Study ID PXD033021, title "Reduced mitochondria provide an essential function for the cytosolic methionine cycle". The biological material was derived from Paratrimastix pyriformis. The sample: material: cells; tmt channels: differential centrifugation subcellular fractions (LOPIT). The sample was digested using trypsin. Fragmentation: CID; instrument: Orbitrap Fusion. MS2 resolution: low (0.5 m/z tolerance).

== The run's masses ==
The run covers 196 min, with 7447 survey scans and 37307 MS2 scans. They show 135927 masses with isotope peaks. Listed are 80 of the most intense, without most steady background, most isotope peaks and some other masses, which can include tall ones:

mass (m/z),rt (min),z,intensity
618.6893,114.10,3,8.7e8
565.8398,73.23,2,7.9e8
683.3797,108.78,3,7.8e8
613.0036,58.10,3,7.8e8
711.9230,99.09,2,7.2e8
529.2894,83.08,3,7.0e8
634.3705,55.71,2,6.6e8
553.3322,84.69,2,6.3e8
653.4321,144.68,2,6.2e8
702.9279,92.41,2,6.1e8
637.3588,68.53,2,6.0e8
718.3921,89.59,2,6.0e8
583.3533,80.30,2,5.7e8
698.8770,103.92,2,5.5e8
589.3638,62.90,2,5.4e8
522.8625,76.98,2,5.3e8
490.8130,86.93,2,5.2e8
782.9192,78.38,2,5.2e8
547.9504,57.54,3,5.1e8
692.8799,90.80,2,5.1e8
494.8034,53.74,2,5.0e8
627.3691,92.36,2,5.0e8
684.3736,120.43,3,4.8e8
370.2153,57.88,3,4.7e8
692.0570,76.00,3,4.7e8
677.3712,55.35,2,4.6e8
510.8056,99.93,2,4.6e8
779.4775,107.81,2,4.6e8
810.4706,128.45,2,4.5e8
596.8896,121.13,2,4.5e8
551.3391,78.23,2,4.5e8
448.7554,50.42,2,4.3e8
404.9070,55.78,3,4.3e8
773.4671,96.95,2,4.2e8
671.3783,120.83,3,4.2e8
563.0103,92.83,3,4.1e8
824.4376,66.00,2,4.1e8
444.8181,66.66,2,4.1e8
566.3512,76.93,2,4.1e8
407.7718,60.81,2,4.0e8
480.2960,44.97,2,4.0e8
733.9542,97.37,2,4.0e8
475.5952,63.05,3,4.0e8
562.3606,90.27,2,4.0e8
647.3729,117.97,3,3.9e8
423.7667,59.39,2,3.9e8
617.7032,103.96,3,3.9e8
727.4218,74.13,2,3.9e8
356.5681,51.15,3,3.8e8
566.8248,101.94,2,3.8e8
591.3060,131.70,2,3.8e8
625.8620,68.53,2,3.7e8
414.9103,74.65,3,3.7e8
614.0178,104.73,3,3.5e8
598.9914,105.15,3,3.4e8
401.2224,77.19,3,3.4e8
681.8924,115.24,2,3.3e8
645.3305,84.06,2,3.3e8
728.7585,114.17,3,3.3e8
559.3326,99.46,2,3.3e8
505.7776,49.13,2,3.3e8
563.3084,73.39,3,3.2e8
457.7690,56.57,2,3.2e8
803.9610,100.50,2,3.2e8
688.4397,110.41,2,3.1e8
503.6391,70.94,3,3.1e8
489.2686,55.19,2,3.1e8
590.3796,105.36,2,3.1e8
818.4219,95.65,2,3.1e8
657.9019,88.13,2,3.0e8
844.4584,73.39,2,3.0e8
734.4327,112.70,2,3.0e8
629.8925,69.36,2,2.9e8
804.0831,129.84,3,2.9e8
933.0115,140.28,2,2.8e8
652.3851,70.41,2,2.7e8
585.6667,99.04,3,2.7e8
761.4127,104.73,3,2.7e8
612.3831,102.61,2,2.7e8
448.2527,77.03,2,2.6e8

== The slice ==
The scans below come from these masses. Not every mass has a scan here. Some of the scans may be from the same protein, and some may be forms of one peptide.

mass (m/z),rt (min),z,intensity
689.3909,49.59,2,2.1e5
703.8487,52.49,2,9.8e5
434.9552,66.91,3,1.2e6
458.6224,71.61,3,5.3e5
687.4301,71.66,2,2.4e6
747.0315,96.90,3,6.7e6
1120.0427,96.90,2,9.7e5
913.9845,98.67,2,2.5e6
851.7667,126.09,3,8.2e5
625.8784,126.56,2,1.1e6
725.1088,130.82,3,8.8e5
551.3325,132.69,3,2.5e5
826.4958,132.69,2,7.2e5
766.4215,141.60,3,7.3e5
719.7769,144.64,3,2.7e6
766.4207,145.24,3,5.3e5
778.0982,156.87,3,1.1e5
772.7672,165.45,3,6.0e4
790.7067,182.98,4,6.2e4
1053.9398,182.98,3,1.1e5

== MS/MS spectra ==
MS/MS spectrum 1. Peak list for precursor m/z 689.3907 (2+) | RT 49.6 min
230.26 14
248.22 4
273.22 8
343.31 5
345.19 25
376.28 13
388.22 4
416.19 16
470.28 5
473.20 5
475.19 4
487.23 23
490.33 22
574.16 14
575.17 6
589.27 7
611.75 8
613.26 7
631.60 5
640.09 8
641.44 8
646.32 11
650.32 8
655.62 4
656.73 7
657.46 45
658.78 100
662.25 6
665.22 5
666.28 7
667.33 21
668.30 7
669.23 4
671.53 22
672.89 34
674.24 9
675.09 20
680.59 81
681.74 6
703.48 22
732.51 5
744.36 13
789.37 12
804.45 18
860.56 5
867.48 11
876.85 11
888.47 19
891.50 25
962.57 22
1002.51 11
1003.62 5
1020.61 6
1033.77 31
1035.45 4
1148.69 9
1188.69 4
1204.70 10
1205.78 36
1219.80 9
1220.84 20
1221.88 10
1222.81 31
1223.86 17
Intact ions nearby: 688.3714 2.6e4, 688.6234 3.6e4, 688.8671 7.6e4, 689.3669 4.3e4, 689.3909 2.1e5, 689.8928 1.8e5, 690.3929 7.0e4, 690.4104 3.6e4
Leading candidate: [TMT6plex]-DAASTGGVNK[TMT6plex]
Est. probability: 99%
Source protein: Importin subunit alpha (PAPYR_148, A0ABQ8UV00)
Ions assigned: b1 (345.19), y1 (376.28), a2 (388.22), b2 (416.19), b3-NH3 (470.28), b3 (487.23), y2 (490.33), b4 (574.16), b4+i (575.17), y3 (589.27), y4 (646.32), parent-H2O²⁺ (680.59), y5 (703.48), b6 (732.51), b7 (789.37), y6 (804.45), a8 (860.56), b8 (888.47), y7 (891.50), y8 (962.57), b9 (1002.51), b9+i (1003.62), y9 (1033.77)

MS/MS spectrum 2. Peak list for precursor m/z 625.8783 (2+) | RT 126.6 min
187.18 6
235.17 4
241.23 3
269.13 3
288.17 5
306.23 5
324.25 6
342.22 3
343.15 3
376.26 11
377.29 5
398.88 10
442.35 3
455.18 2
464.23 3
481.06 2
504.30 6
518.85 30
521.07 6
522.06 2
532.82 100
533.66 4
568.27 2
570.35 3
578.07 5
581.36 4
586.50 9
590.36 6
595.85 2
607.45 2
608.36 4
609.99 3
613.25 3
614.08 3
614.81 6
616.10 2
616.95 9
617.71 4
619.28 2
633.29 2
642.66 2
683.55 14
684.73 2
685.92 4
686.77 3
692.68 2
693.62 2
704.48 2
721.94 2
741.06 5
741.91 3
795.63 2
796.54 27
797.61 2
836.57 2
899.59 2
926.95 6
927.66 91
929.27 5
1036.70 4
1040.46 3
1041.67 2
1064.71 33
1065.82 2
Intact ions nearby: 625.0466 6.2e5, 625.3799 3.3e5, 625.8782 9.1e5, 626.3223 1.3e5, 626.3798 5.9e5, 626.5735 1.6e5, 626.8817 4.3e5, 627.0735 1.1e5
Leading candidate: [TMT6plex]-LVQLLMHPA
Est. probability: 99%
Source protein: Importin subunit alpha (PAPYR_148, A0ABQ8UV00)
Ions assigned: y2 (187.18), y3-H2O (306.23), y3 (324.25), b2 (442.35), y4 (455.18), b7²⁺ (532.82), b3 (570.35), parent-H2O²⁺ (616.95), b4 (683.55), b4+i (684.73), b5 (796.54), b5+i (797.61), b6 (927.66), a7 (1036.70), b7 (1064.71), b7+i (1065.82)

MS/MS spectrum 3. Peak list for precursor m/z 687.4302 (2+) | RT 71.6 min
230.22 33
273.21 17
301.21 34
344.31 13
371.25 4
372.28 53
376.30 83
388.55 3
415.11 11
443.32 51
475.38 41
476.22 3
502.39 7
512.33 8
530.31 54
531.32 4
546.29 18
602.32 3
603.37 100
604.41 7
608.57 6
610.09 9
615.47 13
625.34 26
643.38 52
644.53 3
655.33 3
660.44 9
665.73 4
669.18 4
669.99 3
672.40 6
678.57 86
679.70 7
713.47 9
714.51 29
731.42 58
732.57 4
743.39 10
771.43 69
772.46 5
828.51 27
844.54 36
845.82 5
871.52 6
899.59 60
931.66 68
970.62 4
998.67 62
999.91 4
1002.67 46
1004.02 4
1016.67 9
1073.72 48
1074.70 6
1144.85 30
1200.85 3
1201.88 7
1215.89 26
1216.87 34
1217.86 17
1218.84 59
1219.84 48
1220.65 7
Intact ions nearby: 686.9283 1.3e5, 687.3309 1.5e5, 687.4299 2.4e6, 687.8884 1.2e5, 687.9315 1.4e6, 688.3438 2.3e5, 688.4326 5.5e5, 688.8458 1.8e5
Leading candidate: [TMT6plex]-AAASLQGAVK[TMT6plex]
Est. probability: 99%
Source protein: Sister chromatid cohesion protein PDS5 B-B (PAPYR_274, A0ABQ8UVB2)
Ions assigned: a1 (273.21), b1 (301.21), a2 (344.31), b2 (372.28), y1 (376.30), b3 (443.32), y2 (475.38), y2+i (476.22), a4 (502.39), b4-H2O (512.33), b4 (530.31), b4+i (531.32), y3 (546.29), y4 (603.37), y4+i (604.41), a5 (615.47), b5-H2O (625.34), b5 (643.38), b5+i (644.53), parent-H2O²⁺ (678.57), y5-H2O (713.47), y5-NH3 (714.51), y5 (731.42), y5+i (732.57), a6 (743.39), b6 (771.43), b6+i (772.46), b7 (828.51), y6 (844.54), a8 (871.52), b8 (899.59), y7 (931.66), a9 (970.62), b9 (998.67), y8 (1002.67), y9 (1073.72), y9+i (1074.70)

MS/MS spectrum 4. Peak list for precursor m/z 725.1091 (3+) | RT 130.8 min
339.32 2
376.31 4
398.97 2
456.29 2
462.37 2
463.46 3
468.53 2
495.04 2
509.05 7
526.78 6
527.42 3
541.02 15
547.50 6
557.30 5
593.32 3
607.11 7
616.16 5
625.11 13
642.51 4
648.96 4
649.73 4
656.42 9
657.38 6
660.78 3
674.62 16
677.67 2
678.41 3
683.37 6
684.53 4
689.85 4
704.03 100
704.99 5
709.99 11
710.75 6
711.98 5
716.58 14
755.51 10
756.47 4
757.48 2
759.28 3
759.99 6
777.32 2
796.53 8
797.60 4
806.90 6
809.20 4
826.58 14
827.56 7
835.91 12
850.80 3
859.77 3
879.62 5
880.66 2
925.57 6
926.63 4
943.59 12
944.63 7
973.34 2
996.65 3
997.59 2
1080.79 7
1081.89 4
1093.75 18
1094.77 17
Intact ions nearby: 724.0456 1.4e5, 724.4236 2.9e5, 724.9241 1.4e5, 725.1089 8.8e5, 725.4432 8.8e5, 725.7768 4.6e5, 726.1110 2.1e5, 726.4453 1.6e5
Leading candidate: [TMT6plex]-LVQLLM[Oxidation]HPAVAVVTPALR
Est. probability: 99%
Source protein: Importin subunit alpha (PAPYR_148, A0ABQ8UV00)
Ions assigned: y4 (456.29), b7²⁺ (541.02), y11²⁺ (547.50), y5 (557.30), b9²⁺ (625.11), y6 (656.42), b10²⁺ (674.62), b11²⁺ (709.99), y7 (755.51), y7+i (756.47), b5 (796.53), b5+i (797.60), y8 (826.58), y8+i (827.56), b6 or b16²⁺ (943.59), y10 (996.65), y10+i (997.59), b7 (1080.79), b7+i (1081.89), y11 (1093.75)

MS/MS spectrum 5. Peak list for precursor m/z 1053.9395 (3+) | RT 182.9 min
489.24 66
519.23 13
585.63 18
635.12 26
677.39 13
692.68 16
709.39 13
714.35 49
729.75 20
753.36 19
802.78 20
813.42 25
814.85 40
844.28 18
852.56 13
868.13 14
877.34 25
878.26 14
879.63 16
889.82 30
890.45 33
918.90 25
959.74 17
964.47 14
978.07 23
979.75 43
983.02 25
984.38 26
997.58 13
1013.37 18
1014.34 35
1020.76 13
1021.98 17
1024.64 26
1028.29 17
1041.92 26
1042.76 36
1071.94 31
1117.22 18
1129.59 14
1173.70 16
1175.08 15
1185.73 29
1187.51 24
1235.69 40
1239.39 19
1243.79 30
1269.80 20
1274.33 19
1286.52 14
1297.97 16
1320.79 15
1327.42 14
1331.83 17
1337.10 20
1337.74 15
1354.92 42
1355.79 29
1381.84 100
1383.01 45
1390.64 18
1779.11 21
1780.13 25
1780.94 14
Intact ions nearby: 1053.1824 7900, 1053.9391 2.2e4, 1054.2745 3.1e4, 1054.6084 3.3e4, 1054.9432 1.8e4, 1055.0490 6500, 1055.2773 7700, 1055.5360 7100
Leading candidate: [TMT6plex]-QIQDVIDAGVIPTLIGLLGHGESDIK[TMT6plex]
Est. probability: 99%
Source protein: Importin subunit alpha (PAPYR_148, A0ABQ8UV00)
Ions assigned: y2 (489.24), b4 (714.35), b5 (813.42), y6 (877.34), y6+i (878.26), y15²⁺ (890.45), b17-H2O²⁺ (979.75), y7 (1014.34), y18²⁺ or b7-NH3 (1024.64), b22²⁺ (1235.69), b23-H2O²⁺ (1269.80), b24-H2O²⁺ (1327.42), y11-NH3 (1337.74), y11 (1354.92), y11+i (1355.79), b11 (1381.84), b11+i (1383.01), y15 (1779.11), y15+i (1780.13)

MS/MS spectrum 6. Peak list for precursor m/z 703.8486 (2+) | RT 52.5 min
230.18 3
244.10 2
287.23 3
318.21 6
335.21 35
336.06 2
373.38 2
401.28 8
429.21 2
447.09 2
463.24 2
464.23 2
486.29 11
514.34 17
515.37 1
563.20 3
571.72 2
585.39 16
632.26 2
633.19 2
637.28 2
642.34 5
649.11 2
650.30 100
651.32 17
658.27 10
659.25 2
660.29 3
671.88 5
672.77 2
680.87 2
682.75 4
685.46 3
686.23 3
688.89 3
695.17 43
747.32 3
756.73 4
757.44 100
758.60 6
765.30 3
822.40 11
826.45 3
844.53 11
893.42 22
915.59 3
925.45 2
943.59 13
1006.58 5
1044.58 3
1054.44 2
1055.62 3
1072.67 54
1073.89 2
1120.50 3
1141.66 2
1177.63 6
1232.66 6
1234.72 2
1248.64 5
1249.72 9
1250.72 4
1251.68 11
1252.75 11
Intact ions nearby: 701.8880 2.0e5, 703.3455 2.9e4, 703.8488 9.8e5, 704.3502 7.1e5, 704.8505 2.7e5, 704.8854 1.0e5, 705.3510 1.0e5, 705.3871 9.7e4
Leading candidate: [TMT6plex]-GNIAGDSVEC[Carbamidomethyl]R
Est. probability: 99%
Source protein: Importin subunit alpha (PAPYR_148, A0ABQ8UV00)
Ions assigned: b1 (287.23), y2-NH3 (318.21), y2 (335.21), a2 (373.38), b2 (401.28), y3 (464.23), a3 (486.29), b3 (514.34), b3+i (515.37), y4 (563.20), b4 (585.39), y5-H2O (632.26), b5 (642.34), y5 (650.30), y5+i (651.32), parent-H2O²⁺ (695.17), y6-H2O (747.32), b6 (757.44), b6+i (758.60), y6 (765.30), y7 (822.40), b7-H2O (826.45), b7 (844.53), y8 (893.42), a8 (915.59), b8-H2O (925.45), b8 (943.59), y9 (1006.58), a9 (1044.58), b9-NH3 (1055.62), b9 (1072.67), y10 (1120.50), b10 (1232.66)

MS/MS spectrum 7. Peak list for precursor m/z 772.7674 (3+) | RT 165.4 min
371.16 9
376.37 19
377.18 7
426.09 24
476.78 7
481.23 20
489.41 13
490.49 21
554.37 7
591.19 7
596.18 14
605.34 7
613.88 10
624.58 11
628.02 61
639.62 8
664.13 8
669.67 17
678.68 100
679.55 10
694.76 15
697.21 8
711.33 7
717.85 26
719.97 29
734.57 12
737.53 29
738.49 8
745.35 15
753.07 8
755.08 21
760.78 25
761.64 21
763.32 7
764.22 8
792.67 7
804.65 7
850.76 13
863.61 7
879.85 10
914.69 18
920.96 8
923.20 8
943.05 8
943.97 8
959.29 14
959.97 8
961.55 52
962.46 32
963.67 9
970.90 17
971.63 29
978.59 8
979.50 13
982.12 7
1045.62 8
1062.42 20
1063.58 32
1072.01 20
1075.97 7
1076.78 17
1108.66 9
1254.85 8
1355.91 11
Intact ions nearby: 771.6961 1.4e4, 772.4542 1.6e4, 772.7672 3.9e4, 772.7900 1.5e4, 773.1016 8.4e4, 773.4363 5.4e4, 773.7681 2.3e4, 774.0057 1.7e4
Leading candidate: [TMT6plex]-ALPLILEQFTPTATDGMIR
Est. probability: 99%
Source protein: Importin subunit alpha (PAPYR_148, A0ABQ8UV00)
Ions assigned: y9²⁺ (481.23), y5 (591.19), y11²⁺ (605.34), b4 (624.58), b9²⁺ (628.02), y12²⁺ or b10-H2O²⁺ (669.67), b10²⁺ (678.68), b5 (737.53), b5+i (738.49), y7-H2O (745.35), y7 (763.32), b6 (850.76), b14²⁺ (863.61), b15²⁺ (920.96), y17-H2O²⁺ (943.05), y9 (961.55), y9+i (962.46), b7 (979.50), y10 (1062.42), b18²⁺ (1072.01), b9 (1254.85), b10 (1355.91)

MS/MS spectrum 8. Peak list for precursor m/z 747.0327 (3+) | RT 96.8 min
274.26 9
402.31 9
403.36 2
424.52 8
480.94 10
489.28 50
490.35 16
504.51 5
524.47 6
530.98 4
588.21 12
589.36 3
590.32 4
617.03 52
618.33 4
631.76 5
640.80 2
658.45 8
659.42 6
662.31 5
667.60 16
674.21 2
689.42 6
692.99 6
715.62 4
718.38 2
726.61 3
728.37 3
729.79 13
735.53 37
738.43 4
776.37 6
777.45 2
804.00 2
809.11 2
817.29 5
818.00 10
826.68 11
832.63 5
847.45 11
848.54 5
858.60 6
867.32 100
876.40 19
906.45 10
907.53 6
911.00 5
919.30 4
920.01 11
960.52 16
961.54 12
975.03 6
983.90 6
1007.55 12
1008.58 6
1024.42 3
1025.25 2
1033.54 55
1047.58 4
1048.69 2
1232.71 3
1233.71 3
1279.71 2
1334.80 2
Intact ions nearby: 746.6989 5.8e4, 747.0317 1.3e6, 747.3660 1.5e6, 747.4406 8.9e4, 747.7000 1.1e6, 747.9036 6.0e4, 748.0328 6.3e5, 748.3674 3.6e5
Leading candidate: [TMT6plex]-EAC[Carbamidomethyl]WAISNATC[Carbamidomethyl]GTVSQVR
Est. probability: 99%
Source protein: Importin subunit alpha (PAPYR_148, A0ABQ8UV00)
Ions assigned: y2 (274.26), y3 (402.31), y3+i (403.36), b6²⁺ (480.94), y4 (489.28), y4+i (490.35), y9²⁺ (504.51), b3 (590.32), b9²⁺ (617.03), b10-H2O²⁺ (658.45), b10²⁺ (667.60), y6 (689.42), y7-H2O (728.37), b11-H2O²⁺ (738.43), b4 (776.37), b4+i (777.45), b13²⁺ (826.68), b5 (847.45), b5+i (848.54), b14-H2O²⁺ (867.32), b14²⁺ (876.40), y8 (906.45), y8+i (907.53), b6 (960.52), b6+i (961.54), y9 (1007.55), y9+i (1008.58), b7 (1047.58), b7+i (1048.69), b9 (1232.71), b9+i (1233.71), y12 (1279.71)

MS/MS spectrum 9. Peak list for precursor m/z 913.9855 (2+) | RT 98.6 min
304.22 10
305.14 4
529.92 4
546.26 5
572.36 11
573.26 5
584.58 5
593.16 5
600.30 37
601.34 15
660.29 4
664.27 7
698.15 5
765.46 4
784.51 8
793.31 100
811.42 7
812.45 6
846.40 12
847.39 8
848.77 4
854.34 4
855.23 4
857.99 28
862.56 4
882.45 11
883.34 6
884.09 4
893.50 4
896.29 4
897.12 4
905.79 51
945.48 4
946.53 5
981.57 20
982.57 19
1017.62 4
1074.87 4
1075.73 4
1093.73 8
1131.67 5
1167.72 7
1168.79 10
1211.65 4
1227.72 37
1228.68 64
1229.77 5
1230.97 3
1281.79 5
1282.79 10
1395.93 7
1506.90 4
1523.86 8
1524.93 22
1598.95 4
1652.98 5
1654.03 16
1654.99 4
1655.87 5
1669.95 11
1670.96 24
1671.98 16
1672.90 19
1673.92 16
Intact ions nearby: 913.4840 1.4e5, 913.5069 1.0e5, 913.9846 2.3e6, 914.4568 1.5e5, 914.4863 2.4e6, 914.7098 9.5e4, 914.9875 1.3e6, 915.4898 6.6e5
Leading candidate: [Acetyl]-AEK[TMT6plex]PNAVWNLEER
Est. probability: 99%
Source protein: Importin subunit alpha (PAPYR_148, A0ABQ8UV00)
Ions assigned: y2 (304.22), y4 (546.26), a3 (572.36), b3 (600.30), b3+i (601.34), y5 (660.29), y11²⁺ or b5-H2O (793.31), b5 (811.42), y6 (846.40), y6+i (847.39), b6 (882.45), b6+i (883.34), parent-NH3²⁺ (905.79), y7 (945.48), b7 (981.57), b8 (1167.72), y10 (1227.72), b9 (1281.79), b11-NH3 (1506.90), b11 (1523.86), b12 (1652.98)

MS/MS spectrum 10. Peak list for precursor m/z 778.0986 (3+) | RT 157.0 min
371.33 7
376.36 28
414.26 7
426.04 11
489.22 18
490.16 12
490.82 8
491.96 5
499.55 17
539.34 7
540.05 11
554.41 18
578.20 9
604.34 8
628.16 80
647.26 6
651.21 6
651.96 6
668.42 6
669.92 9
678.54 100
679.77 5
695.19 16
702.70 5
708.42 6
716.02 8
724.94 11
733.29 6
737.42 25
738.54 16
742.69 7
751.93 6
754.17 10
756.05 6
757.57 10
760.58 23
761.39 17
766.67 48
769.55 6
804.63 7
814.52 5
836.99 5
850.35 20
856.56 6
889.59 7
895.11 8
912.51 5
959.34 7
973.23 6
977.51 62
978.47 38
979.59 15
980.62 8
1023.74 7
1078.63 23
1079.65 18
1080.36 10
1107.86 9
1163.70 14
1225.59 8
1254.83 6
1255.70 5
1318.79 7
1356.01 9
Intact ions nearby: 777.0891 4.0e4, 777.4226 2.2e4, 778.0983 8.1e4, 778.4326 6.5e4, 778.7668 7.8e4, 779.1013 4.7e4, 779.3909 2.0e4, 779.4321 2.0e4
Against scan 7, this peptide measures about 15.99 Da heavier. Shared peaks include scan 7's b5, b6, b9, b9²⁺, b10 and b10²⁺. Moved by the same mass, divided by the ion's charge: that scan's y9 to 977.51, y9²⁺ to 489.22, y10 to 1078.63.
Leading candidate: [TMT6plex]-ALPLILEQFTPTATDGM[Oxidation]IR
Est. probability: 99%
Source protein: Importin subunit alpha (PAPYR_148, A0ABQ8UV00)
Ions assigned: b2 (414.26), b6²⁺ (426.04), y9²⁺ (489.22), y10²⁺ (540.05), b8²⁺ (554.41), b9²⁺ (628.16), b10²⁺ (678.54), y6 (708.42), b5 (737.42), b6 (850.35), y9 (977.51), y9+i (978.47), y10 (1078.63), b8 (1107.86), y11 (1225.59), b9 (1254.83), b9+i (1255.70), b10 (1356.01)

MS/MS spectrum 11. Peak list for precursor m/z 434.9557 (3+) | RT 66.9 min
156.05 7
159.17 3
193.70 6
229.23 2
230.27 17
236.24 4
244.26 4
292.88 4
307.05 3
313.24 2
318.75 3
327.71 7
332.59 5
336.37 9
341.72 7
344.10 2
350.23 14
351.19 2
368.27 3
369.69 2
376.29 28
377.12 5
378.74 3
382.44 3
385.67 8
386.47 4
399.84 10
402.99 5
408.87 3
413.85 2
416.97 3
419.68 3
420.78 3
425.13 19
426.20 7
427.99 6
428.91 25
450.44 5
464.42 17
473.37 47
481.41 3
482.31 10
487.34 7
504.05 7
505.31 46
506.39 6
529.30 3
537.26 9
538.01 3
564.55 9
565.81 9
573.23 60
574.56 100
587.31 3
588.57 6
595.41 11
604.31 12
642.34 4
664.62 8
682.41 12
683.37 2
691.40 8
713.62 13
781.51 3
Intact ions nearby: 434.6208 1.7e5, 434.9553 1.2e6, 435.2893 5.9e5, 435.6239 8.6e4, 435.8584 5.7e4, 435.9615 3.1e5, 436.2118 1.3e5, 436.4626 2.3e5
Leading candidate: [TMT6plex]-RLLSVEK[TMT6plex]
Est. probability: 99%
Source protein: Importin subunit alpha (PAPYR_148, A0ABQ8UV00)
Ions assigned: b4²⁺ (350.23), y1 (376.29), y1+i (377.12), b5²⁺ (399.84), parent-H2O³⁺ (428.91), b6²⁺ (464.42), b2-NH3 (482.31), y2-H2O (487.34), y2 (505.31), y2+i (506.39), b3-NH3 (595.41), y3 (604.31), y4 (691.40)

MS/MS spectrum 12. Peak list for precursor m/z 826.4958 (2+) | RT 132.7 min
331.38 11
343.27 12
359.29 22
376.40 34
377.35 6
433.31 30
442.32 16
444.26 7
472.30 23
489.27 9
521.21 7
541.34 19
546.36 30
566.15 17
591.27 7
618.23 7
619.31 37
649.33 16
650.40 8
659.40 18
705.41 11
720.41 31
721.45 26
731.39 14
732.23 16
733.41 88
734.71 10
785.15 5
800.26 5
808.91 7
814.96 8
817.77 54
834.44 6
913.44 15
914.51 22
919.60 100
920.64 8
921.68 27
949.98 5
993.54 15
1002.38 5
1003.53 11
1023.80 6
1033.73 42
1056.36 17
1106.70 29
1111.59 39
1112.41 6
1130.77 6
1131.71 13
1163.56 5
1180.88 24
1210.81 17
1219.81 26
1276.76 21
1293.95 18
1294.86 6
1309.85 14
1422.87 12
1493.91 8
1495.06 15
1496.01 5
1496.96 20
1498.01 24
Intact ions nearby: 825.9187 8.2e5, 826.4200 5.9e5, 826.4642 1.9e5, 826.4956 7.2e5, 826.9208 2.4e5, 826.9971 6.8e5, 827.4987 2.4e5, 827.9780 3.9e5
Leading candidate: [TMT6plex]-ELFNPYLLGK[TMT6plex]
Est. probability: 99%
Source protein: Sister chromatid cohesion protein PDS5 B-B (PAPYR_274, A0ABQ8UVB2)
Ions assigned: a1 (331.38), b1 (359.29), y1 (376.40), y1+i (377.35), y2 (433.31), a2 (444.26), b2 (472.30), y3 (546.36), b3 (619.31), y4 (659.40), a4 (705.41), b4 (733.41), parent-H2O²⁺ (817.77), y6 (919.60), y6+i (920.64), b6 (993.54), y7 (1033.73), b7 (1106.70), y8-NH3 (1163.56), y8 (1180.88), b8 (1219.81), b9 (1276.76), y9 (1293.95), y9+i (1294.86)

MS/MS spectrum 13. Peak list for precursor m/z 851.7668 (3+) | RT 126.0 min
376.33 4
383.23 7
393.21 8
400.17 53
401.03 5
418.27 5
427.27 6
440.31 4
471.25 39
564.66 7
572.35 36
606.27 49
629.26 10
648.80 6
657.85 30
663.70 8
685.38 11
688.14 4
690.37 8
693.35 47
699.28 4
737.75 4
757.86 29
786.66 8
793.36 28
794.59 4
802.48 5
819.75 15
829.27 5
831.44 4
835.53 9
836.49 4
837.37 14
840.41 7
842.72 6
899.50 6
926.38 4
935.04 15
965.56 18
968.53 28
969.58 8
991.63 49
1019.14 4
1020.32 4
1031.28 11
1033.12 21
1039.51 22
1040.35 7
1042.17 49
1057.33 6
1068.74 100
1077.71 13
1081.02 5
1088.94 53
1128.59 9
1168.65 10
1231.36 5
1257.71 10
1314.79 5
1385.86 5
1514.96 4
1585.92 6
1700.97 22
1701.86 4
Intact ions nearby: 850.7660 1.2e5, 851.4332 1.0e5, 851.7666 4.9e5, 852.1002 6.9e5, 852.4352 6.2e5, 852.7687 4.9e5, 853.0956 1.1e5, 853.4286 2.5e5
Leading candidate: [TMT6plex]-YPSLFQYEGAEADPALTAPQR
Est. probability: 99%
Source protein: Sister chromatid cohesion protein PDS5 B-B (PAPYR_274, A0ABQ8UVB2)
Ions assigned: y3-NH3 (383.23), b1 (393.21), y3 (400.17), y3+i (401.03), y8²⁺ (427.27), y4 (471.25), y5 (572.35), b8²⁺ (629.26), y13²⁺ (648.80), b9²⁺ (657.85), y6 (685.38), b4 (690.37), b10²⁺ (693.35), b11²⁺ (757.86), b12²⁺ (793.36), y8-H2O (835.53), b5 (837.37), b14²⁺ (899.50), b15²⁺ (935.04), b6 (965.56), y9 (968.53), y9+i (969.58), b16²⁺ (991.63), y10 (1039.51), y10+i (1040.35), b17²⁺ (1042.17), b18-H2O²⁺ (1068.74), b18²⁺ (1077.71), y20²⁺ (1081.02), b7 (1128.59), y11 (1168.65), b8 (1257.71), b9 (1314.79), b12 (1585.92), b13 (1700.97), b13+i (1701.86)

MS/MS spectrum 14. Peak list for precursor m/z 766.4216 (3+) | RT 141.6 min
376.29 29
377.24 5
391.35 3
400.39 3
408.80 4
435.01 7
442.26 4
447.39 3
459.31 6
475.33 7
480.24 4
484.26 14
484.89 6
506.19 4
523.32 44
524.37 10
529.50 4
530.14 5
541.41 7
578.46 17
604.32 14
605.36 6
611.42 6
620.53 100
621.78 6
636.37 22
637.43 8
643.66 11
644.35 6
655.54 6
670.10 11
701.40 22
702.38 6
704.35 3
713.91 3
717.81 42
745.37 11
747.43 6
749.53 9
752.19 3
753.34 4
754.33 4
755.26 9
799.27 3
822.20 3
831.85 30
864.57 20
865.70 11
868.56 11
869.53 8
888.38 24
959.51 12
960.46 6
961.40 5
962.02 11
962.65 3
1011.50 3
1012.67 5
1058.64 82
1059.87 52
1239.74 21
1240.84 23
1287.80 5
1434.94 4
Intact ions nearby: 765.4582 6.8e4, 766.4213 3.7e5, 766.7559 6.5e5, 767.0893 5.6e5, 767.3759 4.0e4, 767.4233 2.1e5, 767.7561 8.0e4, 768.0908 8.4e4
Leading candidate: [TMT6plex]-IVVNSGC[Carbamidomethyl]VPMFVELM[Oxidation]K[TMT6plex]
Est. probability: 99%
Source protein: Importin subunit alpha (PAPYR_148, A0ABQ8UV00)
Ions assigned: y1 (376.29), y1+i (377.24), b2 (442.26), y2 (523.32), y2+i (524.37), b3 (541.41), b9²⁺ (578.46), y8-H2O²⁺ (611.42), y8²⁺ (620.53), y3 (636.37), b10²⁺ (643.66), b4 (655.54), y9²⁺ (670.10), b11²⁺ (717.81), y4-H2O (747.43), b13²⁺ (831.85), y5 (864.57), y5+i (865.70), b14²⁺ (888.38), b7 (959.51), b7+i (960.46), y6 (1011.50), b8 (1058.64), y8 (1239.74)

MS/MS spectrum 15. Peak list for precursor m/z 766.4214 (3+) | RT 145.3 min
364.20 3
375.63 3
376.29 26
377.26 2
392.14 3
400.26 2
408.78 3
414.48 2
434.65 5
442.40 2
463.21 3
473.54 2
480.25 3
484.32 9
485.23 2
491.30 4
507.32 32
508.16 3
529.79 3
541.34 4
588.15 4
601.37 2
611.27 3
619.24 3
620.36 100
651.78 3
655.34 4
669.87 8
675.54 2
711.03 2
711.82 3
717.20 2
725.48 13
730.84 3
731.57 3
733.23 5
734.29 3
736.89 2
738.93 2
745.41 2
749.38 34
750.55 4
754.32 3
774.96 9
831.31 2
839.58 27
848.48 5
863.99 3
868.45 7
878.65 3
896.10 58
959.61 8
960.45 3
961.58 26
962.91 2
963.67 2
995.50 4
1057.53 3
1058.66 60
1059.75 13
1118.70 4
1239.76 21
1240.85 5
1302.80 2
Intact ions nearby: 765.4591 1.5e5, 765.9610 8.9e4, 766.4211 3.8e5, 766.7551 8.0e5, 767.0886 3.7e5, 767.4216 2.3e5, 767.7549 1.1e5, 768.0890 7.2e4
The same precursor as scan 14, but 4 min later. A modification may sit on another residue here, which would move the fragments between the two sites. Shared peaks include scan 14's b2, b3, b4, b7, b8, y1, y8 and y9²⁺.
Leading candidate: [TMT6plex]-IVVNSGC[Carbamidomethyl]VPM[Oxidation]FVELMK[TMT6plex]
Est. probability: 99%
Source protein: Importin subunit alpha (PAPYR_148, A0ABQ8UV00)
Ions assigned: y1 (376.29), y1+i (377.26), b2 (442.40), y2 (507.32), y2+i (508.16), b8²⁺ (529.79), b3 (541.34), y3 (620.36), b10²⁺ (651.78), b4 (655.34), y9²⁺ (669.87), b11²⁺ or b5-NH3 (725.48), y4 (749.38), y4+i (750.55), b12²⁺ (774.96), b13²⁺ (839.58), y5 (848.48), b14²⁺ (896.10), b7 (959.61), b7+i (960.45), b15²⁺ (961.58), y6 (995.50), b8 (1058.66), b8+i (1059.75), y8 (1239.76), y8+i (1240.85), b10 (1302.80)

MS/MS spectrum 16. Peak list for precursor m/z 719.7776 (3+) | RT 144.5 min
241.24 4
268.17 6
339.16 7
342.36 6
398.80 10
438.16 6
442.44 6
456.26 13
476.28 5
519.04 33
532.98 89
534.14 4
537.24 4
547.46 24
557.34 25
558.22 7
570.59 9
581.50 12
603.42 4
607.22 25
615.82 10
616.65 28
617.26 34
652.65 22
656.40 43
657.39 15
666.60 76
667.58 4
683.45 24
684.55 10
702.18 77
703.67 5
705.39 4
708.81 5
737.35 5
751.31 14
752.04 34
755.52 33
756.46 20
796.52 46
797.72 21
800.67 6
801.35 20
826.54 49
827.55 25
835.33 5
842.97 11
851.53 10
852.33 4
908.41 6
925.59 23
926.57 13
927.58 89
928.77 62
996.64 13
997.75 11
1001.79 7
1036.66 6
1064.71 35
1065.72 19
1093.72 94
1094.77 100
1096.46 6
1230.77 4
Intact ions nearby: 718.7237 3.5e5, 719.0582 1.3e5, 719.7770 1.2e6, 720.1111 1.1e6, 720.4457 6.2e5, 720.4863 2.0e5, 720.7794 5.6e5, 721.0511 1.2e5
Compared with scan 4, the neutral mass is about 15.99 Da lighter. Shared peaks include scan 4's y4, y5, y6, y7, y8, y10, y11 and y11²⁺. Shifted by that mass, divided by the ion's charge: scan 4's b7 to 1064.71, b7²⁺ to 532.98, b9²⁺ to 617.26, b10²⁺ to 666.60, b11²⁺ to 702.18.
Leading candidate: [TMT6plex]-LVQLLMHPAVAVVTPALR
Est. probability: 99%
Source protein: Importin subunit alpha (PAPYR_148, A0ABQ8UV00)
Ions assigned: b5²⁺ (398.80), b2 (442.44), y4 (456.26), b7²⁺ (532.98), y11²⁺ (547.46), y5 (557.34), y5+i (558.22), b8²⁺ (581.50), y12²⁺ (615.82), b9²⁺ (617.26), y6 (656.40), y6+i (657.39), b10²⁺ (666.60), b4 (683.45), b4+i (684.55), b11²⁺ (702.18), b12²⁺ (751.31), y7 (755.52), y7+i (756.46), b5 (796.52), b13²⁺ (801.35), y8 (826.54), y8+i (827.55), b14-NH3²⁺ or b14-H2O²⁺ (842.97), b14²⁺ (851.53), y9 (925.59), y9+i (926.57), b6 (927.58), b6+i (928.77), y10 (996.64), a7 (1036.66), b7 (1064.71), b7+i (1065.72), y11 (1093.72), y12 (1230.77)

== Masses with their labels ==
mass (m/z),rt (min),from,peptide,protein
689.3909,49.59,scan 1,[TMT6plex]-DAASTGGVNK[TMT6plex],Importin subunit alpha (A0ABQ8UV00)
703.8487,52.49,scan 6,[TMT6plex]-GNIAGDSVEC[Carbamidomethyl]R,Importin subunit alpha (A0ABQ8UV00)
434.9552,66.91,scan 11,[TMT6plex]-RLLSVEK[TMT6plex],Importin subunit alpha (A0ABQ8UV00)
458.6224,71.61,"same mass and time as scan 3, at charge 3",[TMT6plex]-AAASLQGAVK[TMT6plex],Sister chromatid cohesion protein PDS5 B-B (A0ABQ8UVB2)
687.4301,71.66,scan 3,[TMT6plex]-AAASLQGAVK[TMT6plex],Sister chromatid cohesion protein PDS5 B-B (A0ABQ8UVB2)
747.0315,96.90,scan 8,[TMT6plex]-EAC[Carbamidomethyl]WAISNATC[Carbamidomethyl]GTVSQVR,Importin subunit alpha (A0ABQ8UV00)
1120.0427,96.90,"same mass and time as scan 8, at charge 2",[TMT6plex]-EAC[Carbamidomethyl]WAISNATC[Carbamidomethyl]GTVSQVR,Importin subunit alpha (A0ABQ8UV00)
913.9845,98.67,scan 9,[Acetyl]-AEK[TMT6plex]PNAVWNLEER,Importin subunit alpha (A0ABQ8UV00)
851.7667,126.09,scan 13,[TMT6plex]-YPSLFQYEGAEADPALTAPQR,Sister chromatid cohesion protein PDS5 B-B (A0ABQ8UVB2)
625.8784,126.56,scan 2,[TMT6plex]-LVQLLMHPA,Importin subunit alpha (A0ABQ8UV00)
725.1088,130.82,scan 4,[TMT6plex]-LVQLLM[Oxidation]HPAVAVVTPALR,Importin subunit alpha (A0ABQ8UV00)
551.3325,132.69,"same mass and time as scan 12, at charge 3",[TMT6plex]-ELFNPYLLGK[TMT6plex],Sister chromatid cohesion protein PDS5 B-B (A0ABQ8UVB2)
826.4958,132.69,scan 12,[TMT6plex]-ELFNPYLLGK[TMT6plex],Sister chromatid cohesion protein PDS5 B-B (A0ABQ8UVB2)
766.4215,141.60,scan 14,[TMT6plex]-IVVNSGC[Carbamidomethyl]VPMFVELM[Oxidation]K[TMT6plex],Importin subunit alpha (A0ABQ8UV00)
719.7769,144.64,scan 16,[TMT6plex]-LVQLLMHPAVAVVTPALR,Importin subunit alpha (A0ABQ8UV00)
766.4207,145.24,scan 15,[TMT6plex]-IVVNSGC[Carbamidomethyl]VPM[Oxidation]FVELMK[TMT6plex],Importin subunit alpha (A0ABQ8UV00)
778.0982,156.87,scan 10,[TMT6plex]-ALPLILEQFTPTATDGM[Oxidation]IR,Importin subunit alpha (A0ABQ8UV00)
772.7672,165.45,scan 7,[TMT6plex]-ALPLILEQFTPTATDGMIR,Importin subunit alpha (A0ABQ8UV00)
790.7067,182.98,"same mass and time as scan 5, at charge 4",[TMT6plex]-QIQDVIDAGVIPTLIGLLGHGESDIK[TMT6plex],Importin subunit alpha (A0ABQ8UV00)
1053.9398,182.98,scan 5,[TMT6plex]-QIQDVIDAGVIPTLIGLLGHGESDIK[TMT6plex],Importin subunit alpha (A0ABQ8UV00)

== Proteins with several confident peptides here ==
- Scans 1, 2, 4, 5, 6, 7, 8, 9, 10, 11, 14, 15 and 16: 10 peptides of Importin subunit alpha (PAPYR_148, A0ABQ8UV00). These scans cover residues 2-14, 102-108, 157-172, 187-197, 205-223, 291-308, 362-387, 389-406 and 446-455 of its 590 residues.
- Scans 3, 12 and 13: 3 peptides of Sister chromatid cohesion protein PDS5 B-B (PAPYR_274, A0ABQ8UVB2). These scans cover residues 253-272 and 998-1018 of its 1947 residues.